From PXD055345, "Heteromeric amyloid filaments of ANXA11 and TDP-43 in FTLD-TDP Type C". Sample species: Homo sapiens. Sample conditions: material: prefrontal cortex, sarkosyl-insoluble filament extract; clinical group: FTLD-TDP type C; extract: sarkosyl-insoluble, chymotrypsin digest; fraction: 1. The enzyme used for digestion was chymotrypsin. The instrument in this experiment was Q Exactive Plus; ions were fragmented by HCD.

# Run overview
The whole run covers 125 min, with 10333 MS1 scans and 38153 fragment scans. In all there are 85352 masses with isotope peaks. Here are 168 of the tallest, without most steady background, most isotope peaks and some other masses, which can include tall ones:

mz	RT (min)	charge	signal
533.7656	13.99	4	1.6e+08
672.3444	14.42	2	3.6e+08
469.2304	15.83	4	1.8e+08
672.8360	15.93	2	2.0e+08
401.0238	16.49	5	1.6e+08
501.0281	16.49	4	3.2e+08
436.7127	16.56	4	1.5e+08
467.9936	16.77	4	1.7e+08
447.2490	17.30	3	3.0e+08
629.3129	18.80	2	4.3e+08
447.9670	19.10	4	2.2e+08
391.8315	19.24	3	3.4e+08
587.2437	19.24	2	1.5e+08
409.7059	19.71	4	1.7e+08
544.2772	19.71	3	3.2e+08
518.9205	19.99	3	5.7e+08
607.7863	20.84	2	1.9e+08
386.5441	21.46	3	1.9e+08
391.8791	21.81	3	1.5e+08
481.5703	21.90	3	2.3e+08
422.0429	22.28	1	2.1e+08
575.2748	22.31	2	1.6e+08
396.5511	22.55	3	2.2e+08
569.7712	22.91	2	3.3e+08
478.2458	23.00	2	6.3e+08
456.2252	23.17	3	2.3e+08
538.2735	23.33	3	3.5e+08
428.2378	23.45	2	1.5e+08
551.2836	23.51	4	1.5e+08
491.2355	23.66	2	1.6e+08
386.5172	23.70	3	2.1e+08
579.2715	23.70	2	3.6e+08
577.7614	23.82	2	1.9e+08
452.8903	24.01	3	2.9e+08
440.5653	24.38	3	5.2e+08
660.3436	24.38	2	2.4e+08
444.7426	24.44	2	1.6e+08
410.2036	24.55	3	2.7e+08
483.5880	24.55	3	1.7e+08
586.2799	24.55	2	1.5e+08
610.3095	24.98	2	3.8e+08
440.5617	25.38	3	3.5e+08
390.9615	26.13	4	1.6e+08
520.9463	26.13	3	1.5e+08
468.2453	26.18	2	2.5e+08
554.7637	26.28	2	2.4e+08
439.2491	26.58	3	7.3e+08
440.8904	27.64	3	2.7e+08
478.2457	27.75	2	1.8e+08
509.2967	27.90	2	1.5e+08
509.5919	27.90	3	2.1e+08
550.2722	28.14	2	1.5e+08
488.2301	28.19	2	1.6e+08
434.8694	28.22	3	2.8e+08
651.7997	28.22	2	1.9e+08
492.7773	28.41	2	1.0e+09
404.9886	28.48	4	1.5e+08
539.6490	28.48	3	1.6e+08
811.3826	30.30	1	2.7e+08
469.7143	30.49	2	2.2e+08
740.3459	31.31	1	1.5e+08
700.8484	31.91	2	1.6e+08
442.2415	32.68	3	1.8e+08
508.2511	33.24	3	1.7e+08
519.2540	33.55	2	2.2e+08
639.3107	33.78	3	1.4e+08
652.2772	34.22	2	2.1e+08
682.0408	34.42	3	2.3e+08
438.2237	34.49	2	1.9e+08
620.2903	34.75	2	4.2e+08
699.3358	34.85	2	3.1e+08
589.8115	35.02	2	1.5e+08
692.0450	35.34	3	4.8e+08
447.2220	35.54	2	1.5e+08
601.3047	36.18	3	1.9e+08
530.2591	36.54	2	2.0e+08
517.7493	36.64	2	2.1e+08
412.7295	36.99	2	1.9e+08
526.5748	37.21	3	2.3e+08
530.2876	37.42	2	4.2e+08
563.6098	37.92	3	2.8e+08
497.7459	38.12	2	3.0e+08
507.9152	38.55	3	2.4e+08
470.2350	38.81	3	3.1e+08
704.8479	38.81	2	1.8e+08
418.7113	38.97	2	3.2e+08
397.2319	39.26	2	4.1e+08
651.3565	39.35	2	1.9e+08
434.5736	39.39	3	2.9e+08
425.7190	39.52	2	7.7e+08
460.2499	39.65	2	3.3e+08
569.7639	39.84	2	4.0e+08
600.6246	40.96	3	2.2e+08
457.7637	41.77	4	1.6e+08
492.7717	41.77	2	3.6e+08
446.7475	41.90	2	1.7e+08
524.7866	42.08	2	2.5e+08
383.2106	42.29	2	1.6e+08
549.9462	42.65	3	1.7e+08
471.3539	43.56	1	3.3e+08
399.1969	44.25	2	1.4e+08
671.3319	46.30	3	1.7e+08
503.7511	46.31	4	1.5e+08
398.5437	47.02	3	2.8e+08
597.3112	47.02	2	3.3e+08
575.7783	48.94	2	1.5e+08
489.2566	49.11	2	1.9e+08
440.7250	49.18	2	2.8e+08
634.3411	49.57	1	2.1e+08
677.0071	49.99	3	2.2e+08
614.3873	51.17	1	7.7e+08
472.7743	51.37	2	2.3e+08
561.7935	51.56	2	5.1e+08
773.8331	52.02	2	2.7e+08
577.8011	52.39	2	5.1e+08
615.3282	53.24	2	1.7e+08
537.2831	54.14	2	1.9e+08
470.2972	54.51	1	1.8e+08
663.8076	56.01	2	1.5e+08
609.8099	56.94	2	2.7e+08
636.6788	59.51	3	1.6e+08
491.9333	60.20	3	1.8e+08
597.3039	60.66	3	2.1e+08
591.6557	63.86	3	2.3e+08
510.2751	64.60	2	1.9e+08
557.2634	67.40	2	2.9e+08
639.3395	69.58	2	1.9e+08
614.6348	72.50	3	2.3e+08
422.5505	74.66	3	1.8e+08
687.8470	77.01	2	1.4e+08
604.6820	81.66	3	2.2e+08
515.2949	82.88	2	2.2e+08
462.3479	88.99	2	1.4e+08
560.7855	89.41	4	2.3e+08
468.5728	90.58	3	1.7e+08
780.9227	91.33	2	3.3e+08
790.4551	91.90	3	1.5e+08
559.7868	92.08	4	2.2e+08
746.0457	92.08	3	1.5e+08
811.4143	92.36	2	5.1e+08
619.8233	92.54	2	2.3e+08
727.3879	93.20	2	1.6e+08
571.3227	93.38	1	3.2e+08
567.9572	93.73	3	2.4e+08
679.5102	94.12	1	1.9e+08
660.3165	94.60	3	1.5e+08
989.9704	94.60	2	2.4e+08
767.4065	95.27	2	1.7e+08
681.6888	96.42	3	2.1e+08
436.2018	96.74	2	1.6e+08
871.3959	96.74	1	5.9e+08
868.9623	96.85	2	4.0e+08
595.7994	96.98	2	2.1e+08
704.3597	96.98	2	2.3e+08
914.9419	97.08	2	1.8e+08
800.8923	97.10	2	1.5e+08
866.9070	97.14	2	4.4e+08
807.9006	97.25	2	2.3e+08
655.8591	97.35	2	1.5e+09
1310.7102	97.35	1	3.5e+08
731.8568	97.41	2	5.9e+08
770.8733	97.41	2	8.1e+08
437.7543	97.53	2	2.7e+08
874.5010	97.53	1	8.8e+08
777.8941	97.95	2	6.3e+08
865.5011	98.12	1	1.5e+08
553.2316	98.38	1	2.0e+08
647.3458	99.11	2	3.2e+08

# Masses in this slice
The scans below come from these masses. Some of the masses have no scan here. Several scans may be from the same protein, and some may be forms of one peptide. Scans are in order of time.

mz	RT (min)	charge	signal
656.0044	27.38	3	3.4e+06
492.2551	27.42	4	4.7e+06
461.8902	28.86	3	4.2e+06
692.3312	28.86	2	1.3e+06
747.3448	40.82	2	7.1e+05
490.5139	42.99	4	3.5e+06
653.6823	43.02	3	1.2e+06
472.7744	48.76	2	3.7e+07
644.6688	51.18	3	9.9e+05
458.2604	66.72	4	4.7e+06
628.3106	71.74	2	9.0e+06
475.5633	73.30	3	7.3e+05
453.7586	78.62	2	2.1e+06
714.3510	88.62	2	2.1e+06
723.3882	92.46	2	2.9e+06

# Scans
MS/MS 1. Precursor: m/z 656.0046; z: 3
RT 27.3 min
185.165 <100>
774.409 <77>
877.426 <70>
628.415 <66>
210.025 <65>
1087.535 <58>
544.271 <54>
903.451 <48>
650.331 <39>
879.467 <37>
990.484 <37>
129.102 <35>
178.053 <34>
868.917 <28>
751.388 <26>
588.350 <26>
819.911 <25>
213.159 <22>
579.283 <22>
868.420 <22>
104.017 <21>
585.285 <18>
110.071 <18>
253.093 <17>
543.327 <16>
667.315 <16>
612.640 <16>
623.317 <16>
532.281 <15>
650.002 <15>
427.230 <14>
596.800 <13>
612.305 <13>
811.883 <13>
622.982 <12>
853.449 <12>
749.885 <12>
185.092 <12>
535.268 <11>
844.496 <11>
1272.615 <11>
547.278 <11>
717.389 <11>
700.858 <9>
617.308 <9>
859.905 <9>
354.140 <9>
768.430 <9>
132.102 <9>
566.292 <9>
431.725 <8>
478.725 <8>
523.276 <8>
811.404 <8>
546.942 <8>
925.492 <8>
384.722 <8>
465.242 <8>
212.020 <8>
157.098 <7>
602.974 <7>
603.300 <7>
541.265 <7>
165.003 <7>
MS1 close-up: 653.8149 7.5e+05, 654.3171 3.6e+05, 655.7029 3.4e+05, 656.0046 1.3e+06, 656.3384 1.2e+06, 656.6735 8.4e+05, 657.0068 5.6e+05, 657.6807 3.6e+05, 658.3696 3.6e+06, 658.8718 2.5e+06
Labelled peaks: y1 132.102, y5 588.350, y6 717.389, y7 774.409, y8 903.451, y9 990.484, y10 1087.535, y10^2 544.271, y12 1272.615, y13^2 700.858, y14^2 751.388, y15^2 819.911, y15^3 546.942, y16^2 877.426, y16^3 585.285, y17^3 622.982, b2 213.159, b4 465.242, b5 566.292, b8 879.467, b10^2 532.281, b11^2 596.800, b15^2 811.404, b16^2 868.420, y10-H2O^2 535.268, y16-NH3^2 868.917, b8-NH3^2 431.725, b10-H2O^2 523.276, b16-NH3^2 859.905, a2 185.165, precursor-H2O^3 650.002, precursor-NH3^3 650.331, int PS-CO 157.098, int PS 185.092, int DH 253.093, int DHT 354.140, Imm-H 110.071, y15^3 iso1 547.278, y17^3 iso1 623.317
Best candidate: VIDHTKGQPSEGESRNVL (very strong)

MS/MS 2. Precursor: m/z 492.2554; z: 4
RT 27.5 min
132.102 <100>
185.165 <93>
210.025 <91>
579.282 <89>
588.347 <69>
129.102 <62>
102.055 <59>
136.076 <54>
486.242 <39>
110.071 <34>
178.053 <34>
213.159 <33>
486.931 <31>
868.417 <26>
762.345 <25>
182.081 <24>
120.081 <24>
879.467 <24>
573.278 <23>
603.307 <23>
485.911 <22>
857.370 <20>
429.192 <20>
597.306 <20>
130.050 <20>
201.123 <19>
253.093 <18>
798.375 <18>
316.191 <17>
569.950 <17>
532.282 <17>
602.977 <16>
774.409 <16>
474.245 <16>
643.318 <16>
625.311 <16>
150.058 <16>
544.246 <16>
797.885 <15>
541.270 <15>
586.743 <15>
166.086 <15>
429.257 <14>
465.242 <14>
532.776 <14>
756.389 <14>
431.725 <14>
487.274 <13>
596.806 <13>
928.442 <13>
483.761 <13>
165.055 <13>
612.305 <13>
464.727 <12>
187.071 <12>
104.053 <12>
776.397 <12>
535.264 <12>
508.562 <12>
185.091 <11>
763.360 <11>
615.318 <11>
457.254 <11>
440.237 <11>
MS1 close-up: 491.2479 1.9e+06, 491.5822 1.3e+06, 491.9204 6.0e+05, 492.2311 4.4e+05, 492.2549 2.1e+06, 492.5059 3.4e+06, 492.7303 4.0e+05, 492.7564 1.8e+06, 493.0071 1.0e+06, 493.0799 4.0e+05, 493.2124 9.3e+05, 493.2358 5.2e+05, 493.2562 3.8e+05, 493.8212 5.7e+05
The same neutral mass as scan 1, in a different charge state and at about the same time. The peaks in common include scan 1's b4, b8, b10^2, b11^2, b16^2, y1, y5 and y7.
Labelled peaks: y1 132.102, y5 588.347, y7 774.409, b2 213.159, b4 465.242, b8 879.467, b8^2 440.237, b10^2 532.282, b11^2 596.806, b12^2 625.311, b15^3 541.270, b16^2 868.417, b16^3 579.282, b17^3 612.305, y10-H2O^2 535.264, b8-NH3^2 431.725, a2 185.165, int SRNV 457.254, Imm-E 102.055, Imm-H 110.071
Best candidate: VIDHTKGQPSEGESRNVL (very strong)

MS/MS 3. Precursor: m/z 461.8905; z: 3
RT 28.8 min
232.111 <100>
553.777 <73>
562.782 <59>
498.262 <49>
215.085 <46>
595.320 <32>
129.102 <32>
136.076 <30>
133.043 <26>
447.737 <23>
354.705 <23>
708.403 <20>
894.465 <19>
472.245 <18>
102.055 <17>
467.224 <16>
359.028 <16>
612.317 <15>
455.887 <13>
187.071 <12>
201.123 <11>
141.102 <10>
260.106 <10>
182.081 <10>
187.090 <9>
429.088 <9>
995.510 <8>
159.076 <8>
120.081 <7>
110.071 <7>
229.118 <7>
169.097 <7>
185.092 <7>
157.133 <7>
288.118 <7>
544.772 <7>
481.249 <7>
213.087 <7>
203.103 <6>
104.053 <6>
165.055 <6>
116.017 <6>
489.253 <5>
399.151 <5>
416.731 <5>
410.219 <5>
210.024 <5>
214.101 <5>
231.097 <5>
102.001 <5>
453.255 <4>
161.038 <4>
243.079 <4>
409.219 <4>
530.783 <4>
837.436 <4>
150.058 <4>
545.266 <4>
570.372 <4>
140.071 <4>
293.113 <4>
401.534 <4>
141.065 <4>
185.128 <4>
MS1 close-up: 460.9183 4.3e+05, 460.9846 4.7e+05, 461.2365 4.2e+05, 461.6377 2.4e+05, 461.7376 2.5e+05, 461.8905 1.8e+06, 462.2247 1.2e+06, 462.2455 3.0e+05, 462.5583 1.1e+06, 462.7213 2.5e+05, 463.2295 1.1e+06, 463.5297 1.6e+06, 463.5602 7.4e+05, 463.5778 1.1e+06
Labelled peaks: y1 182.081, y3 467.224, y4 595.320, y5 708.403, y5^2 354.705, y7 894.465, y7^2 447.737, y8 995.510, y8^2 498.262, y9^2 562.782, y10^2 612.317, b2 260.106, y2-H2O 293.113, y6-H2O^2 410.219, y8-H2O^2 489.253, y9-H2O^2 553.777, a1 133.043, a2 232.111, precursor-H2O^3 455.887, int TG-H2O 141.065, int TG 159.076, int GE 187.071, int VE-CO 201.123, int ET-CO 203.103, int ET-H2O 213.087, int VE 229.118, int ET 231.097, int ETG 288.118, Imm-E 102.055, Imm-Y 136.076
Best candidate: C[Carbamidomethyl]VETGEIKREY (very strong)

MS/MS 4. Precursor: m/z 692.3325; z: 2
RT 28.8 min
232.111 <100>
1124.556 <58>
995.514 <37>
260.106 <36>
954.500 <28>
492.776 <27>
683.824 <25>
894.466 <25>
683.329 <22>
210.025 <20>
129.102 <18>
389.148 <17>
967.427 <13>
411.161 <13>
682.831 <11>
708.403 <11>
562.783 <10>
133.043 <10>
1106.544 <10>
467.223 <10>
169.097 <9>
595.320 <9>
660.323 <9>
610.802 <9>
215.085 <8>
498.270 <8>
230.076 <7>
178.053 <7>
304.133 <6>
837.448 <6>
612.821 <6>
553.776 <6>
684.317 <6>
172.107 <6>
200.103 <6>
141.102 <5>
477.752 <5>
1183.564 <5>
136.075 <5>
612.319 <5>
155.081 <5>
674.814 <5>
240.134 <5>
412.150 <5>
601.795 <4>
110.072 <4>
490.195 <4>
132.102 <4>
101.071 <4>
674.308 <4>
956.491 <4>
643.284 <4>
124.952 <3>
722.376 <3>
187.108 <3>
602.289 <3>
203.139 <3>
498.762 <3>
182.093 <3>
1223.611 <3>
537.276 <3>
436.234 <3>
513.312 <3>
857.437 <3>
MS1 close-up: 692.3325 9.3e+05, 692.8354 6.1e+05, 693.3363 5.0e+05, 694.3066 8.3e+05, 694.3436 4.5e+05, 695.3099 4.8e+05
Same neutral mass as scan 3, at another charge and at about the same time. The peaks in common include that scan's b2, y3, y4, y5, y7, y8, y9^2 and y10^2.
Labelled peaks: y3 467.223, y4 595.320, y5 708.403, y6 837.448, y7 894.466, y8 995.514, y9 1124.556, y9^2 562.783, y10^2 612.319, b2 260.106, b3 389.148, b4 490.195, b9^2 537.276, b10^2 601.795, y9-H2O 1106.544, y9-H2O^2 553.776, a1 133.043, a2 232.111, precursor-H2O^2 683.329, precursor-NH3^2 683.824, Imm-Y 136.075, y10^2 iso1 612.821
Best candidate: C[Carbamidomethyl]VETGEIKREY (very strong)

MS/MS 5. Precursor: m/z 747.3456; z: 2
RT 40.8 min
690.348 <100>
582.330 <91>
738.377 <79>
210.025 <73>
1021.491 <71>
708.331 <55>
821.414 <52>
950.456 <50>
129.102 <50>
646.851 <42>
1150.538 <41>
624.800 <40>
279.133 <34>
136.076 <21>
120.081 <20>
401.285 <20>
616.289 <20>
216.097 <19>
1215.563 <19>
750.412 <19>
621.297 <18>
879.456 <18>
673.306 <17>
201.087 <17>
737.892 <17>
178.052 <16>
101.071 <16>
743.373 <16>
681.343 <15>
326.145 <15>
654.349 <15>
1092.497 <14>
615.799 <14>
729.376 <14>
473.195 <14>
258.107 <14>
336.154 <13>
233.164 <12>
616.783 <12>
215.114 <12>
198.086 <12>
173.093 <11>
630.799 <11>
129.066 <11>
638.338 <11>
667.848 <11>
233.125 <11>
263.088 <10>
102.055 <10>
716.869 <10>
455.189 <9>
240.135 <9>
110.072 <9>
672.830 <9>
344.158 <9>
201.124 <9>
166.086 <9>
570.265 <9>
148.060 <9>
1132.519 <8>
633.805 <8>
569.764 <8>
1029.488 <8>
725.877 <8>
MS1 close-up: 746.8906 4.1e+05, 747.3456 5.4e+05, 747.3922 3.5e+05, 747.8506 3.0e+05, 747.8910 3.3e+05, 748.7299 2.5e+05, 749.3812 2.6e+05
Labelled peaks: y2 279.133, y3 336.154, y5 621.297, y6 708.331, y7 821.414, y8 950.456, y9 1021.491, y10 1150.538, b2 129.066, b3 216.097, b4 344.158, b5 473.195, b10 1029.488, b12 1215.563, y10-H2O 1132.519, y11-H2O^2 630.799, b3-H2O 198.086, b4-H2O 326.145, b5-H2O 455.189, a2 101.071, Imm-E 102.055, Imm-Y 136.076
Best candidate: AGSQEAELSREGPY (very strong)

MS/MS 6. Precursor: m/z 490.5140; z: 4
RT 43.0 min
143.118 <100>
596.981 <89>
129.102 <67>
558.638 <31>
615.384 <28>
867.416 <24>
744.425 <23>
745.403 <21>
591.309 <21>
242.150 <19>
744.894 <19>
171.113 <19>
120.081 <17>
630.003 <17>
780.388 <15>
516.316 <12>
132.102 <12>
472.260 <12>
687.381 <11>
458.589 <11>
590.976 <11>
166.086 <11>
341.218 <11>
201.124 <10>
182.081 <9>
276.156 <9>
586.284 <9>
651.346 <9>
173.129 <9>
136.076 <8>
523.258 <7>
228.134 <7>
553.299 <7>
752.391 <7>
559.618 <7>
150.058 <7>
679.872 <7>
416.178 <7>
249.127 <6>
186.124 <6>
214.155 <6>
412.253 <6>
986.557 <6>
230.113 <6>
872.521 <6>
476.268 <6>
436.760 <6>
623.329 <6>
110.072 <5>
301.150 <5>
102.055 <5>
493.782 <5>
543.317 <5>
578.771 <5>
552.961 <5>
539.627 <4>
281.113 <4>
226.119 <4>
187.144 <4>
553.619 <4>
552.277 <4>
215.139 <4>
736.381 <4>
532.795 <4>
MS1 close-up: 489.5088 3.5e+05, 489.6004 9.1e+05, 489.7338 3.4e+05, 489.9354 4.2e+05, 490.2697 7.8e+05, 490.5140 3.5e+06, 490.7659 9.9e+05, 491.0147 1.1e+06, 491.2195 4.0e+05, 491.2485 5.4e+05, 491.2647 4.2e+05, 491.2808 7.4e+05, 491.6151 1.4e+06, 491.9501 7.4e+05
Labelled peaks: y1 132.102, y4 516.316, y5 615.384, y6 744.425, y7 872.521, y7^2 436.760, y8 986.557, y8^2 493.782, y9^2 543.317, y11^2 687.381, y11^3 458.589, y12^2 744.894, y13^3 539.627, y14^3 558.638, y15^3 596.981, y16^3 630.003, b2 171.113, b6 586.284, y12-NH3^2 736.381, a2 143.118, int GK 186.124, int DGK 301.150, int DGKD 416.178, Imm-E 102.055
Best candidate: AVDGKDC[Carbamidomethyl]KVNKEVERVL (very strong)

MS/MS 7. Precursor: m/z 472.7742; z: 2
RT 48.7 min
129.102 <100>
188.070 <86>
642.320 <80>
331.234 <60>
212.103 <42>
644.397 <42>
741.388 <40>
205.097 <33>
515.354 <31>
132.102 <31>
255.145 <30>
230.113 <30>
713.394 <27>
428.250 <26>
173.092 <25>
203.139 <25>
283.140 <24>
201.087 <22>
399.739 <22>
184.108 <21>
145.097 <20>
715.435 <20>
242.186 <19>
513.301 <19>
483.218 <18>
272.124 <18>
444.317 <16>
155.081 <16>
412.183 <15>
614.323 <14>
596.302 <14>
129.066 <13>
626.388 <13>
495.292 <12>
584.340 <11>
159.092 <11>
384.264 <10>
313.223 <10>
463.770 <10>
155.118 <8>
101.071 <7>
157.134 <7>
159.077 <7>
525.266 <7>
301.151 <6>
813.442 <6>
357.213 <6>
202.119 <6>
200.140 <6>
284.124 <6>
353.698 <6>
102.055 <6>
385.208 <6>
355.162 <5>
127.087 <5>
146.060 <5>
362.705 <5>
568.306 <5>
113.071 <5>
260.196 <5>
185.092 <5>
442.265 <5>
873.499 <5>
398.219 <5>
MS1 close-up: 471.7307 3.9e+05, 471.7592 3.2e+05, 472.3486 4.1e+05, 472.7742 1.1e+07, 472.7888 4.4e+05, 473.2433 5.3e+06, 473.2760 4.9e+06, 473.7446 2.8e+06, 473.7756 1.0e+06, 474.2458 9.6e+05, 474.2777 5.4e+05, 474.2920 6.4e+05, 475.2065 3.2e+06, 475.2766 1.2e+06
Labelled peaks: y1 132.102, y2 203.139, y3 331.234, y4 444.317, y5 515.354, y6 644.397, y7 715.435, y9 873.499, b2 129.066, b3 230.113, b4 301.151, b9 813.442, y3-H2O 313.223, y6-H2O 626.388, y8-H2O^2 399.739, y9-H2O^2 428.250, b3-H2O 212.103, b4-H2O 283.140, b5-H2O 412.183, b6-H2O 483.218, b7-H2O 596.302, b8-H2O^2 362.705, b9-H2O^2 398.219, a2 101.071, a3 202.119, precursor-H2O^2 463.770, int TA-CO 145.097, int TA-H2O 155.081, int GT 159.077, int TA 173.092, int KA 200.140, int AE 201.087, int IK 242.186, int AEA 272.124, int AEAI 385.208, int EAIK 442.265, Imm-E 102.055
Best candidate: AGTAEAIKAL (very strong)

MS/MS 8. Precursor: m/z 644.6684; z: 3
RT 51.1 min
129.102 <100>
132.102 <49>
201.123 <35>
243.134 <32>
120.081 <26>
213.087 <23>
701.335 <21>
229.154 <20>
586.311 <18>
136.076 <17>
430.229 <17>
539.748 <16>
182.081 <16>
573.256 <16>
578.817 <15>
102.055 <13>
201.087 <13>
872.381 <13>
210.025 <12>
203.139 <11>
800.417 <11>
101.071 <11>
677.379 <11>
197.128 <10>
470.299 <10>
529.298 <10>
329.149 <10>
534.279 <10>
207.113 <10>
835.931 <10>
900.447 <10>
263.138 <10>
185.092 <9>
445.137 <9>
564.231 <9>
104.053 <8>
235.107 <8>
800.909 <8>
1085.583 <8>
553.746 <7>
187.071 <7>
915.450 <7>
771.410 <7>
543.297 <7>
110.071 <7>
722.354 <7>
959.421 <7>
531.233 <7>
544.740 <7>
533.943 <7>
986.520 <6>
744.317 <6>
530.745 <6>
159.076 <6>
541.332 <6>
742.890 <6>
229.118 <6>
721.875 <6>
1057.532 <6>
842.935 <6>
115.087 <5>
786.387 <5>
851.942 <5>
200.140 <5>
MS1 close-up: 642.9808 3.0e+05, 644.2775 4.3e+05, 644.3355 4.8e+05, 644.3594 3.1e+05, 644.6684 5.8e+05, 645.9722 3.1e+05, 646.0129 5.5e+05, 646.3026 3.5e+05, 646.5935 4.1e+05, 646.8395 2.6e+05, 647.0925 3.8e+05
Labelled peaks: y1 132.102, y16^2 851.942, b2 229.118, b4 470.299, b5 541.332, b13^2 677.379, b14^2 742.890, b15^2 800.417, b16^2 835.931, b17^2 900.447, y2-H2O 243.134, y9-NH3^2 530.745, y14-H2O^2 722.354, y16-H2O^2 842.935, a2 201.123, Imm-Q 101.071, Imm-E 102.055, Imm-M 104.053
Best candidate: DIKIAKGGADKQQMDAEL isolated at M+1 (strong)

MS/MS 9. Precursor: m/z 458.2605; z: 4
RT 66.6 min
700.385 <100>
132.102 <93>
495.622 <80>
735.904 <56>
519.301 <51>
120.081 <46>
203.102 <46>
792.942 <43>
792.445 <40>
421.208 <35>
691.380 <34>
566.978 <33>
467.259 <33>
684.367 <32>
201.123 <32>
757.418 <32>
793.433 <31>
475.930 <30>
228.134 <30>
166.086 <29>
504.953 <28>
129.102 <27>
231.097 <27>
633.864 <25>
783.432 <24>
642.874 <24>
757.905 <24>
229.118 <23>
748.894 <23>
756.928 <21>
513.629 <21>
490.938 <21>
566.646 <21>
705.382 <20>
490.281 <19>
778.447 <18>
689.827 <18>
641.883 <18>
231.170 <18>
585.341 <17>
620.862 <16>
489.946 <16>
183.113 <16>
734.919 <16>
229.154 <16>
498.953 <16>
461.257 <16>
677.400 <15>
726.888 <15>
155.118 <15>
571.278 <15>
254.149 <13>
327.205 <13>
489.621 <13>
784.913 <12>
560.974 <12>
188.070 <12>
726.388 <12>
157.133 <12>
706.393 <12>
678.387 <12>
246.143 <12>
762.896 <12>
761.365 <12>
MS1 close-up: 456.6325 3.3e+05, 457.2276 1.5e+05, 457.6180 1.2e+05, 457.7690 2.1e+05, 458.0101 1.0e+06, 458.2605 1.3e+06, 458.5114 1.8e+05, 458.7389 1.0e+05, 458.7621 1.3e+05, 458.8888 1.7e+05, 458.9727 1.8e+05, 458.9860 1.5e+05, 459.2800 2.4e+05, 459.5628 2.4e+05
Labelled peaks: y1 132.102, y2 246.143, b2 231.097, b12^2 642.874, b13^2 700.385, b13^3 467.259, b14^2 756.928, b14^3 504.953, b15^2 792.445, b16^3 566.646, y2-H2O 228.134, y2-NH3 229.118, b12-H2O^2 633.864, b13-H2O^2 691.380, a2 203.102, b16^3 iso1 566.978, b15^2 iso1 792.942
Best candidate: TESARIARGKITDLANL isolated at M+1 (strong)

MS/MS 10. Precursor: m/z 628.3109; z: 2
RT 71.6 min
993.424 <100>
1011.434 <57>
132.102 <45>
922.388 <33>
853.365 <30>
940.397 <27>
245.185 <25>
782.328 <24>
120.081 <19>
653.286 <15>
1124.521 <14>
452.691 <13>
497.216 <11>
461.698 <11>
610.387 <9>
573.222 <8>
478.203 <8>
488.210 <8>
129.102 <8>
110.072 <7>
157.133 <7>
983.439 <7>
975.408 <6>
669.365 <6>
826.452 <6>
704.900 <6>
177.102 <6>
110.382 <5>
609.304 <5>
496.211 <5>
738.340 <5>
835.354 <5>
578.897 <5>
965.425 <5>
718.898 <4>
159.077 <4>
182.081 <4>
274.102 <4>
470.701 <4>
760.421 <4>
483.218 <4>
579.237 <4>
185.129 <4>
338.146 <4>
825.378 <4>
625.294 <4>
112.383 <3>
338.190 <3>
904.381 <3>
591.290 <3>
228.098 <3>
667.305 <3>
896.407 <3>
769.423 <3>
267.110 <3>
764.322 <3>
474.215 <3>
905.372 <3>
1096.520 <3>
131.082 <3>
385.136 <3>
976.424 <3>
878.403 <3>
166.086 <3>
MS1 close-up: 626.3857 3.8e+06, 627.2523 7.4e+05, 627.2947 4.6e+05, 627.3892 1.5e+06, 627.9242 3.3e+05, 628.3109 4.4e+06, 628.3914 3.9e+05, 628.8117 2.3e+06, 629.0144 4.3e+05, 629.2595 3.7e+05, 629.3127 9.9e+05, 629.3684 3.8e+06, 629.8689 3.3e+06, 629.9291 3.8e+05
Labelled peaks: y1 132.102, y2 245.185, b3 274.102, b6 653.286, b7 782.328, b8 853.365, b9 940.397, b9^2 470.701, b10 1011.434, b11 1124.521, b4-H2O 385.136, b7-H2O 764.322, b8-H2O 835.354, b9-H2O 922.388, b9-H2O^2 461.698, b10-H2O 993.424, b10-H2O^2 497.216, a6 625.294, a10 983.439, a11 1096.520, int GT-CO 131.082, int AI-CO 157.133, int GT 159.077, int AI 185.129, int HE 267.110, int HEA 338.146, Imm-H 110.072
Best candidate: DGTEIHEASAIL (very strong)

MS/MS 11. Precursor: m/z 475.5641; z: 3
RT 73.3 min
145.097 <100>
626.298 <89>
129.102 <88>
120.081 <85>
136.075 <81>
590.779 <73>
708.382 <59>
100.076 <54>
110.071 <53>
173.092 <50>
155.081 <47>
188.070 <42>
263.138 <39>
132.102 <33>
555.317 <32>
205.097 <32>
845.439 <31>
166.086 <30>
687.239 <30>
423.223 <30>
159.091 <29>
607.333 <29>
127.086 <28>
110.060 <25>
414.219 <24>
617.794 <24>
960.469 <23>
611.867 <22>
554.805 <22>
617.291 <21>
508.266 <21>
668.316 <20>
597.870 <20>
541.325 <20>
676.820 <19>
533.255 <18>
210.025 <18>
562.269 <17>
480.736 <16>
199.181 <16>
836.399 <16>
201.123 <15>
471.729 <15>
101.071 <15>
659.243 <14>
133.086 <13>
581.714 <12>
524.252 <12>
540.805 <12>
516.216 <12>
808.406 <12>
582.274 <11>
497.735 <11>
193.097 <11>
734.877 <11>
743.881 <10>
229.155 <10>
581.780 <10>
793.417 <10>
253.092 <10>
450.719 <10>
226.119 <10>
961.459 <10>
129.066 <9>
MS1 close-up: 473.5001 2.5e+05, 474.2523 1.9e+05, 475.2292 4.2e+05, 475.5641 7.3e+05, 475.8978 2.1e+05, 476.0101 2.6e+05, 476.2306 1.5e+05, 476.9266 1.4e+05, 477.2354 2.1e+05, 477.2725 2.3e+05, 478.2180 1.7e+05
Labelled peaks: y1 205.097, y3 508.266, y4 607.333, y5 708.382, y6 845.439, y6^2 423.223, y7 960.469, y7^2 480.736, y8^2 562.269, y9^2 590.779, y10^2 626.298, y11^2 676.820, b2 173.092, y6-H2O^2 414.219, y7-H2O^2 471.729, y10-H2O^2 617.291, b2-H2O 155.081, b3-H2O 226.119, a2 145.097, int AG-CO 101.071, int AG 129.066, int TV 201.123, int DH 253.092, Imm-H 110.071, Imm-F 120.081, Imm-Y 136.075, Imm-W 159.091, y10-H2O^2 iso1 617.794
Best candidate: ATAGYDHTVRFW isolated at M+1 (very strong)

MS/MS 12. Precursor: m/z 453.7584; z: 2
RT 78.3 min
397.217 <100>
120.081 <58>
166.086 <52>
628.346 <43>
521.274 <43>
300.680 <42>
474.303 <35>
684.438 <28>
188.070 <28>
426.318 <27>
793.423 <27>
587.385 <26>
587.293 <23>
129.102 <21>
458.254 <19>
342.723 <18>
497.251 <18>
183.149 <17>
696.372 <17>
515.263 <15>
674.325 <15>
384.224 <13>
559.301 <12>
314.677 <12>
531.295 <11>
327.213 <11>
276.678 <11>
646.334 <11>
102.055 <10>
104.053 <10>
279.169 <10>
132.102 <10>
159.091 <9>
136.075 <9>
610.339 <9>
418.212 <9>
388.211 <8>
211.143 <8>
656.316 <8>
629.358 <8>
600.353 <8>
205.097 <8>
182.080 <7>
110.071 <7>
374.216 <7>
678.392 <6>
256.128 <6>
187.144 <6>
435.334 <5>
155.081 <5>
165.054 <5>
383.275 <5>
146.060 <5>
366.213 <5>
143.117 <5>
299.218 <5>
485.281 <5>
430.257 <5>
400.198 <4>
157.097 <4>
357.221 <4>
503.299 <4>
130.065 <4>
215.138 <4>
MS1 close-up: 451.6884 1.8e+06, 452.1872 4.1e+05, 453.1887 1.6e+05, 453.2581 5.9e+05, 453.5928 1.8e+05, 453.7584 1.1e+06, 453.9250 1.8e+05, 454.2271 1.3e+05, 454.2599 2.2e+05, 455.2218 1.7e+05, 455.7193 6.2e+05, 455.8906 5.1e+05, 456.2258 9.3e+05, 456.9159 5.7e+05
Labelled peaks: y1 166.086, y2 279.169, y6 696.372, y7 793.423, y7^2 397.217, b2 211.143, b6 628.346, b6^2 314.677, y4-NH3 521.274, y7-H2O^2 388.211, b6-H2O 610.339, a2 183.149, a6 600.353, int PG 155.081, int PGT 256.128, int PGTK 384.224, int GTKM 418.212, int PGTKM 515.263, Imm-M 104.053, Imm-F 120.081
Best candidate: IPGTKMIF (moderate)
Probable second peptide in the scan: RGIMESPIVRSL/3 at m/z 453.26, with y1 132.102, b3 327.213, b4 458.254, y4 474.303, b5 587.293, y5 587.385, b6 674.325, y6 684.438

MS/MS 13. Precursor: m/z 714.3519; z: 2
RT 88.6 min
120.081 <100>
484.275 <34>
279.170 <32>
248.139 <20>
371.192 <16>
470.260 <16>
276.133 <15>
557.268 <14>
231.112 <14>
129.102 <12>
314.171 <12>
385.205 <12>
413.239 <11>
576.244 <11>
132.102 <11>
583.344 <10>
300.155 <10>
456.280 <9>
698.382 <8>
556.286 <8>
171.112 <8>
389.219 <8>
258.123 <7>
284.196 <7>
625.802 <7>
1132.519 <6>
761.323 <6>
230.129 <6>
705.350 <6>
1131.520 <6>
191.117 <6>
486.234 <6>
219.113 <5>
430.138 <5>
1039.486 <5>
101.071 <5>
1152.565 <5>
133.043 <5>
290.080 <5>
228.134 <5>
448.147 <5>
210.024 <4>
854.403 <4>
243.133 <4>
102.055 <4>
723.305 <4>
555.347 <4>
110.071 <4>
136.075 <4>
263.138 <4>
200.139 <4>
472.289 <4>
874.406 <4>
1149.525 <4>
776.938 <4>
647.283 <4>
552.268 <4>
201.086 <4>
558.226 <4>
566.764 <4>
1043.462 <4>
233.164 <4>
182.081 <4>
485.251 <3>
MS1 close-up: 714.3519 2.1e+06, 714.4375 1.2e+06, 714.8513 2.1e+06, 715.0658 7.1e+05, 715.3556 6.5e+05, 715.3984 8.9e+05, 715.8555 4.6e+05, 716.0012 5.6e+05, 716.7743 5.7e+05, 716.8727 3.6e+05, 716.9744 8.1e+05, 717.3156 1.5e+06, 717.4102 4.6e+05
Labelled peaks: y1 132.102, y2 279.170, y7 854.403, y9 1039.486, y10 1152.565, b2 276.133, b3 389.219, b10 1149.525, b2-H2O 258.123, b4-H2O 485.251, b4-NH3 486.234, b5-H2O 556.286, b5-NH3 557.268, b10-H2O 1131.520, b10-NH3 1132.519, b10-NH3^2 566.764, a1 101.071, a2 248.139, precursor-H2O^2 705.350, int AF-CO 191.117, int AK 200.139, int AF 219.113, int LN 228.134, int C[Carbamidomethyl]E 290.080, int C[Carbamidomethyl]ESA 448.147, Imm-E 102.055, Imm-F 120.081, Imm-C(cam) 133.043
Best candidate: QFLNAKC[Carbamidomethyl]ESAFL (strong)

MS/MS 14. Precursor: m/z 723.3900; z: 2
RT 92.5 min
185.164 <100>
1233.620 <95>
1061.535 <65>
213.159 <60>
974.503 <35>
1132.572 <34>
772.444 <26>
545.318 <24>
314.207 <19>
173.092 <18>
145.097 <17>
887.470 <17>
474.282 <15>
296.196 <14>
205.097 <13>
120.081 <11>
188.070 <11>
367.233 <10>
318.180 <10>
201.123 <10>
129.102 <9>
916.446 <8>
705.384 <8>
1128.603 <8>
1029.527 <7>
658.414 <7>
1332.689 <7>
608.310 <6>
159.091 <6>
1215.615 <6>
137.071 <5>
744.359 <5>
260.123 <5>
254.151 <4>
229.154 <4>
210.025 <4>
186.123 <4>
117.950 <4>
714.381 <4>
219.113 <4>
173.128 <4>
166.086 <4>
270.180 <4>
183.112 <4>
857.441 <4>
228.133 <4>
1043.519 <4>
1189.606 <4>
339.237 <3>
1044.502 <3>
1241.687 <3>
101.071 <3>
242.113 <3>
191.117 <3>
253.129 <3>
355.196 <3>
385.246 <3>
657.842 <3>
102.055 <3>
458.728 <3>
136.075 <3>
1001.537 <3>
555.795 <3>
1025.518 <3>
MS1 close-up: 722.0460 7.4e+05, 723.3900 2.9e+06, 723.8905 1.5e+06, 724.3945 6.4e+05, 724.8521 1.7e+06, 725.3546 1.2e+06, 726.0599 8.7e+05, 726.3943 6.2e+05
Labelled peaks: y1 205.097, y2 318.180, y3 474.282, y4 545.318, y6 772.444, y7 887.470, y8 974.503, y9 1061.535, y10 1132.572, y11 1233.620, y12 1332.689, b2 213.159, b3 314.207, b4 385.246, b11 1128.603, b12 1241.687, y9-H2O 1043.519, y9-NH3 1044.502, y11-H2O 1215.615, y11-H2O^2 608.310, y12-H2O^2 657.842, b3-H2O 296.196, b4-H2O 367.233, b11-H2O^2 555.795, a2 185.164, precursor-H2O^2 714.381, int TA-CO 145.097, int TA 173.092, int VT-CO 173.128, int VT-H2O 183.112, int VT 201.123, int NL 228.133, int TAS-H2O 242.113, int TAS 260.123, Imm-W 159.091
Best candidate: IVTASSDNLARLW (very strong)

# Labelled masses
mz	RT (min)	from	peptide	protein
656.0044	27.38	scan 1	VIDHTKGQPSEGESRNVL	GATD3
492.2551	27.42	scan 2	VIDHTKGQPSEGESRNVL	GATD3
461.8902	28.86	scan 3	C[Carbamidomethyl]VETGEIKREY	MLST8
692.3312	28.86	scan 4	C[Carbamidomethyl]VETGEIKREY	MLST8
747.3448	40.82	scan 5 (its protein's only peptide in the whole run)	AGSQEAELSREGPY	CACNA1A (rests on one peptide)
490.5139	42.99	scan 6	AVDGKDC[Carbamidomethyl]KVNKEVERVL	GATD3
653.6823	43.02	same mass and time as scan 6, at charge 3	AVDGKDC[Carbamidomethyl]KVNKEVERVL	GATD3
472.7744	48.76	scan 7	AGTAEAIKAL	GATD3
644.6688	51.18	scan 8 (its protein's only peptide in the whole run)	DIKIAKGGADKQQMDAEL isolated at M+1	CACNA1A (rests on one peptide)
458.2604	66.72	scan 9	TESARIARGKITDLANL isolated at M+1	GATD3
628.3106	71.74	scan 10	DGTEIHEASAIL	GATD3
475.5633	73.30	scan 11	ATAGYDHTVRFW isolated at M+1	MLST8
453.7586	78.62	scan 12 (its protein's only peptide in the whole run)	IPGTKMIF (uncertain)	CYCS, if the peptide is right (rests on one peptide)
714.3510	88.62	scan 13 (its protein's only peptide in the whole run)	QFLNAKC[Carbamidomethyl]ESAFL	RPL24 (rests on one peptide)
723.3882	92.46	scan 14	IVTASSDNLARLW	MLST8

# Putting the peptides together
- Scans 1, 2, 6, 7, 9 and 10: 5 peptides of Glutamine amidotransferase-like class 1 domain-containing protein 3, mitochondrial (GATD3, P0DPI2). These scans cover residues 56-67, 89-123, 147-163 and 207-216 of its 268 residues.
- Scans 3, 4, 11 and 14: 3 peptides of Target of rapamycin complex subunit LST8 (MLST8, Q9BVC4). These scans cover residues 16-27 and 285-308 of its 326 residues.
- Scans 5 and 8: 2 peptides of Voltage-dependent P/Q-type calcium channel subunit alpha-1A (CACNA1A, O00555). These scans cover residues 884-897 and 1905-1922 of its 2506 residues.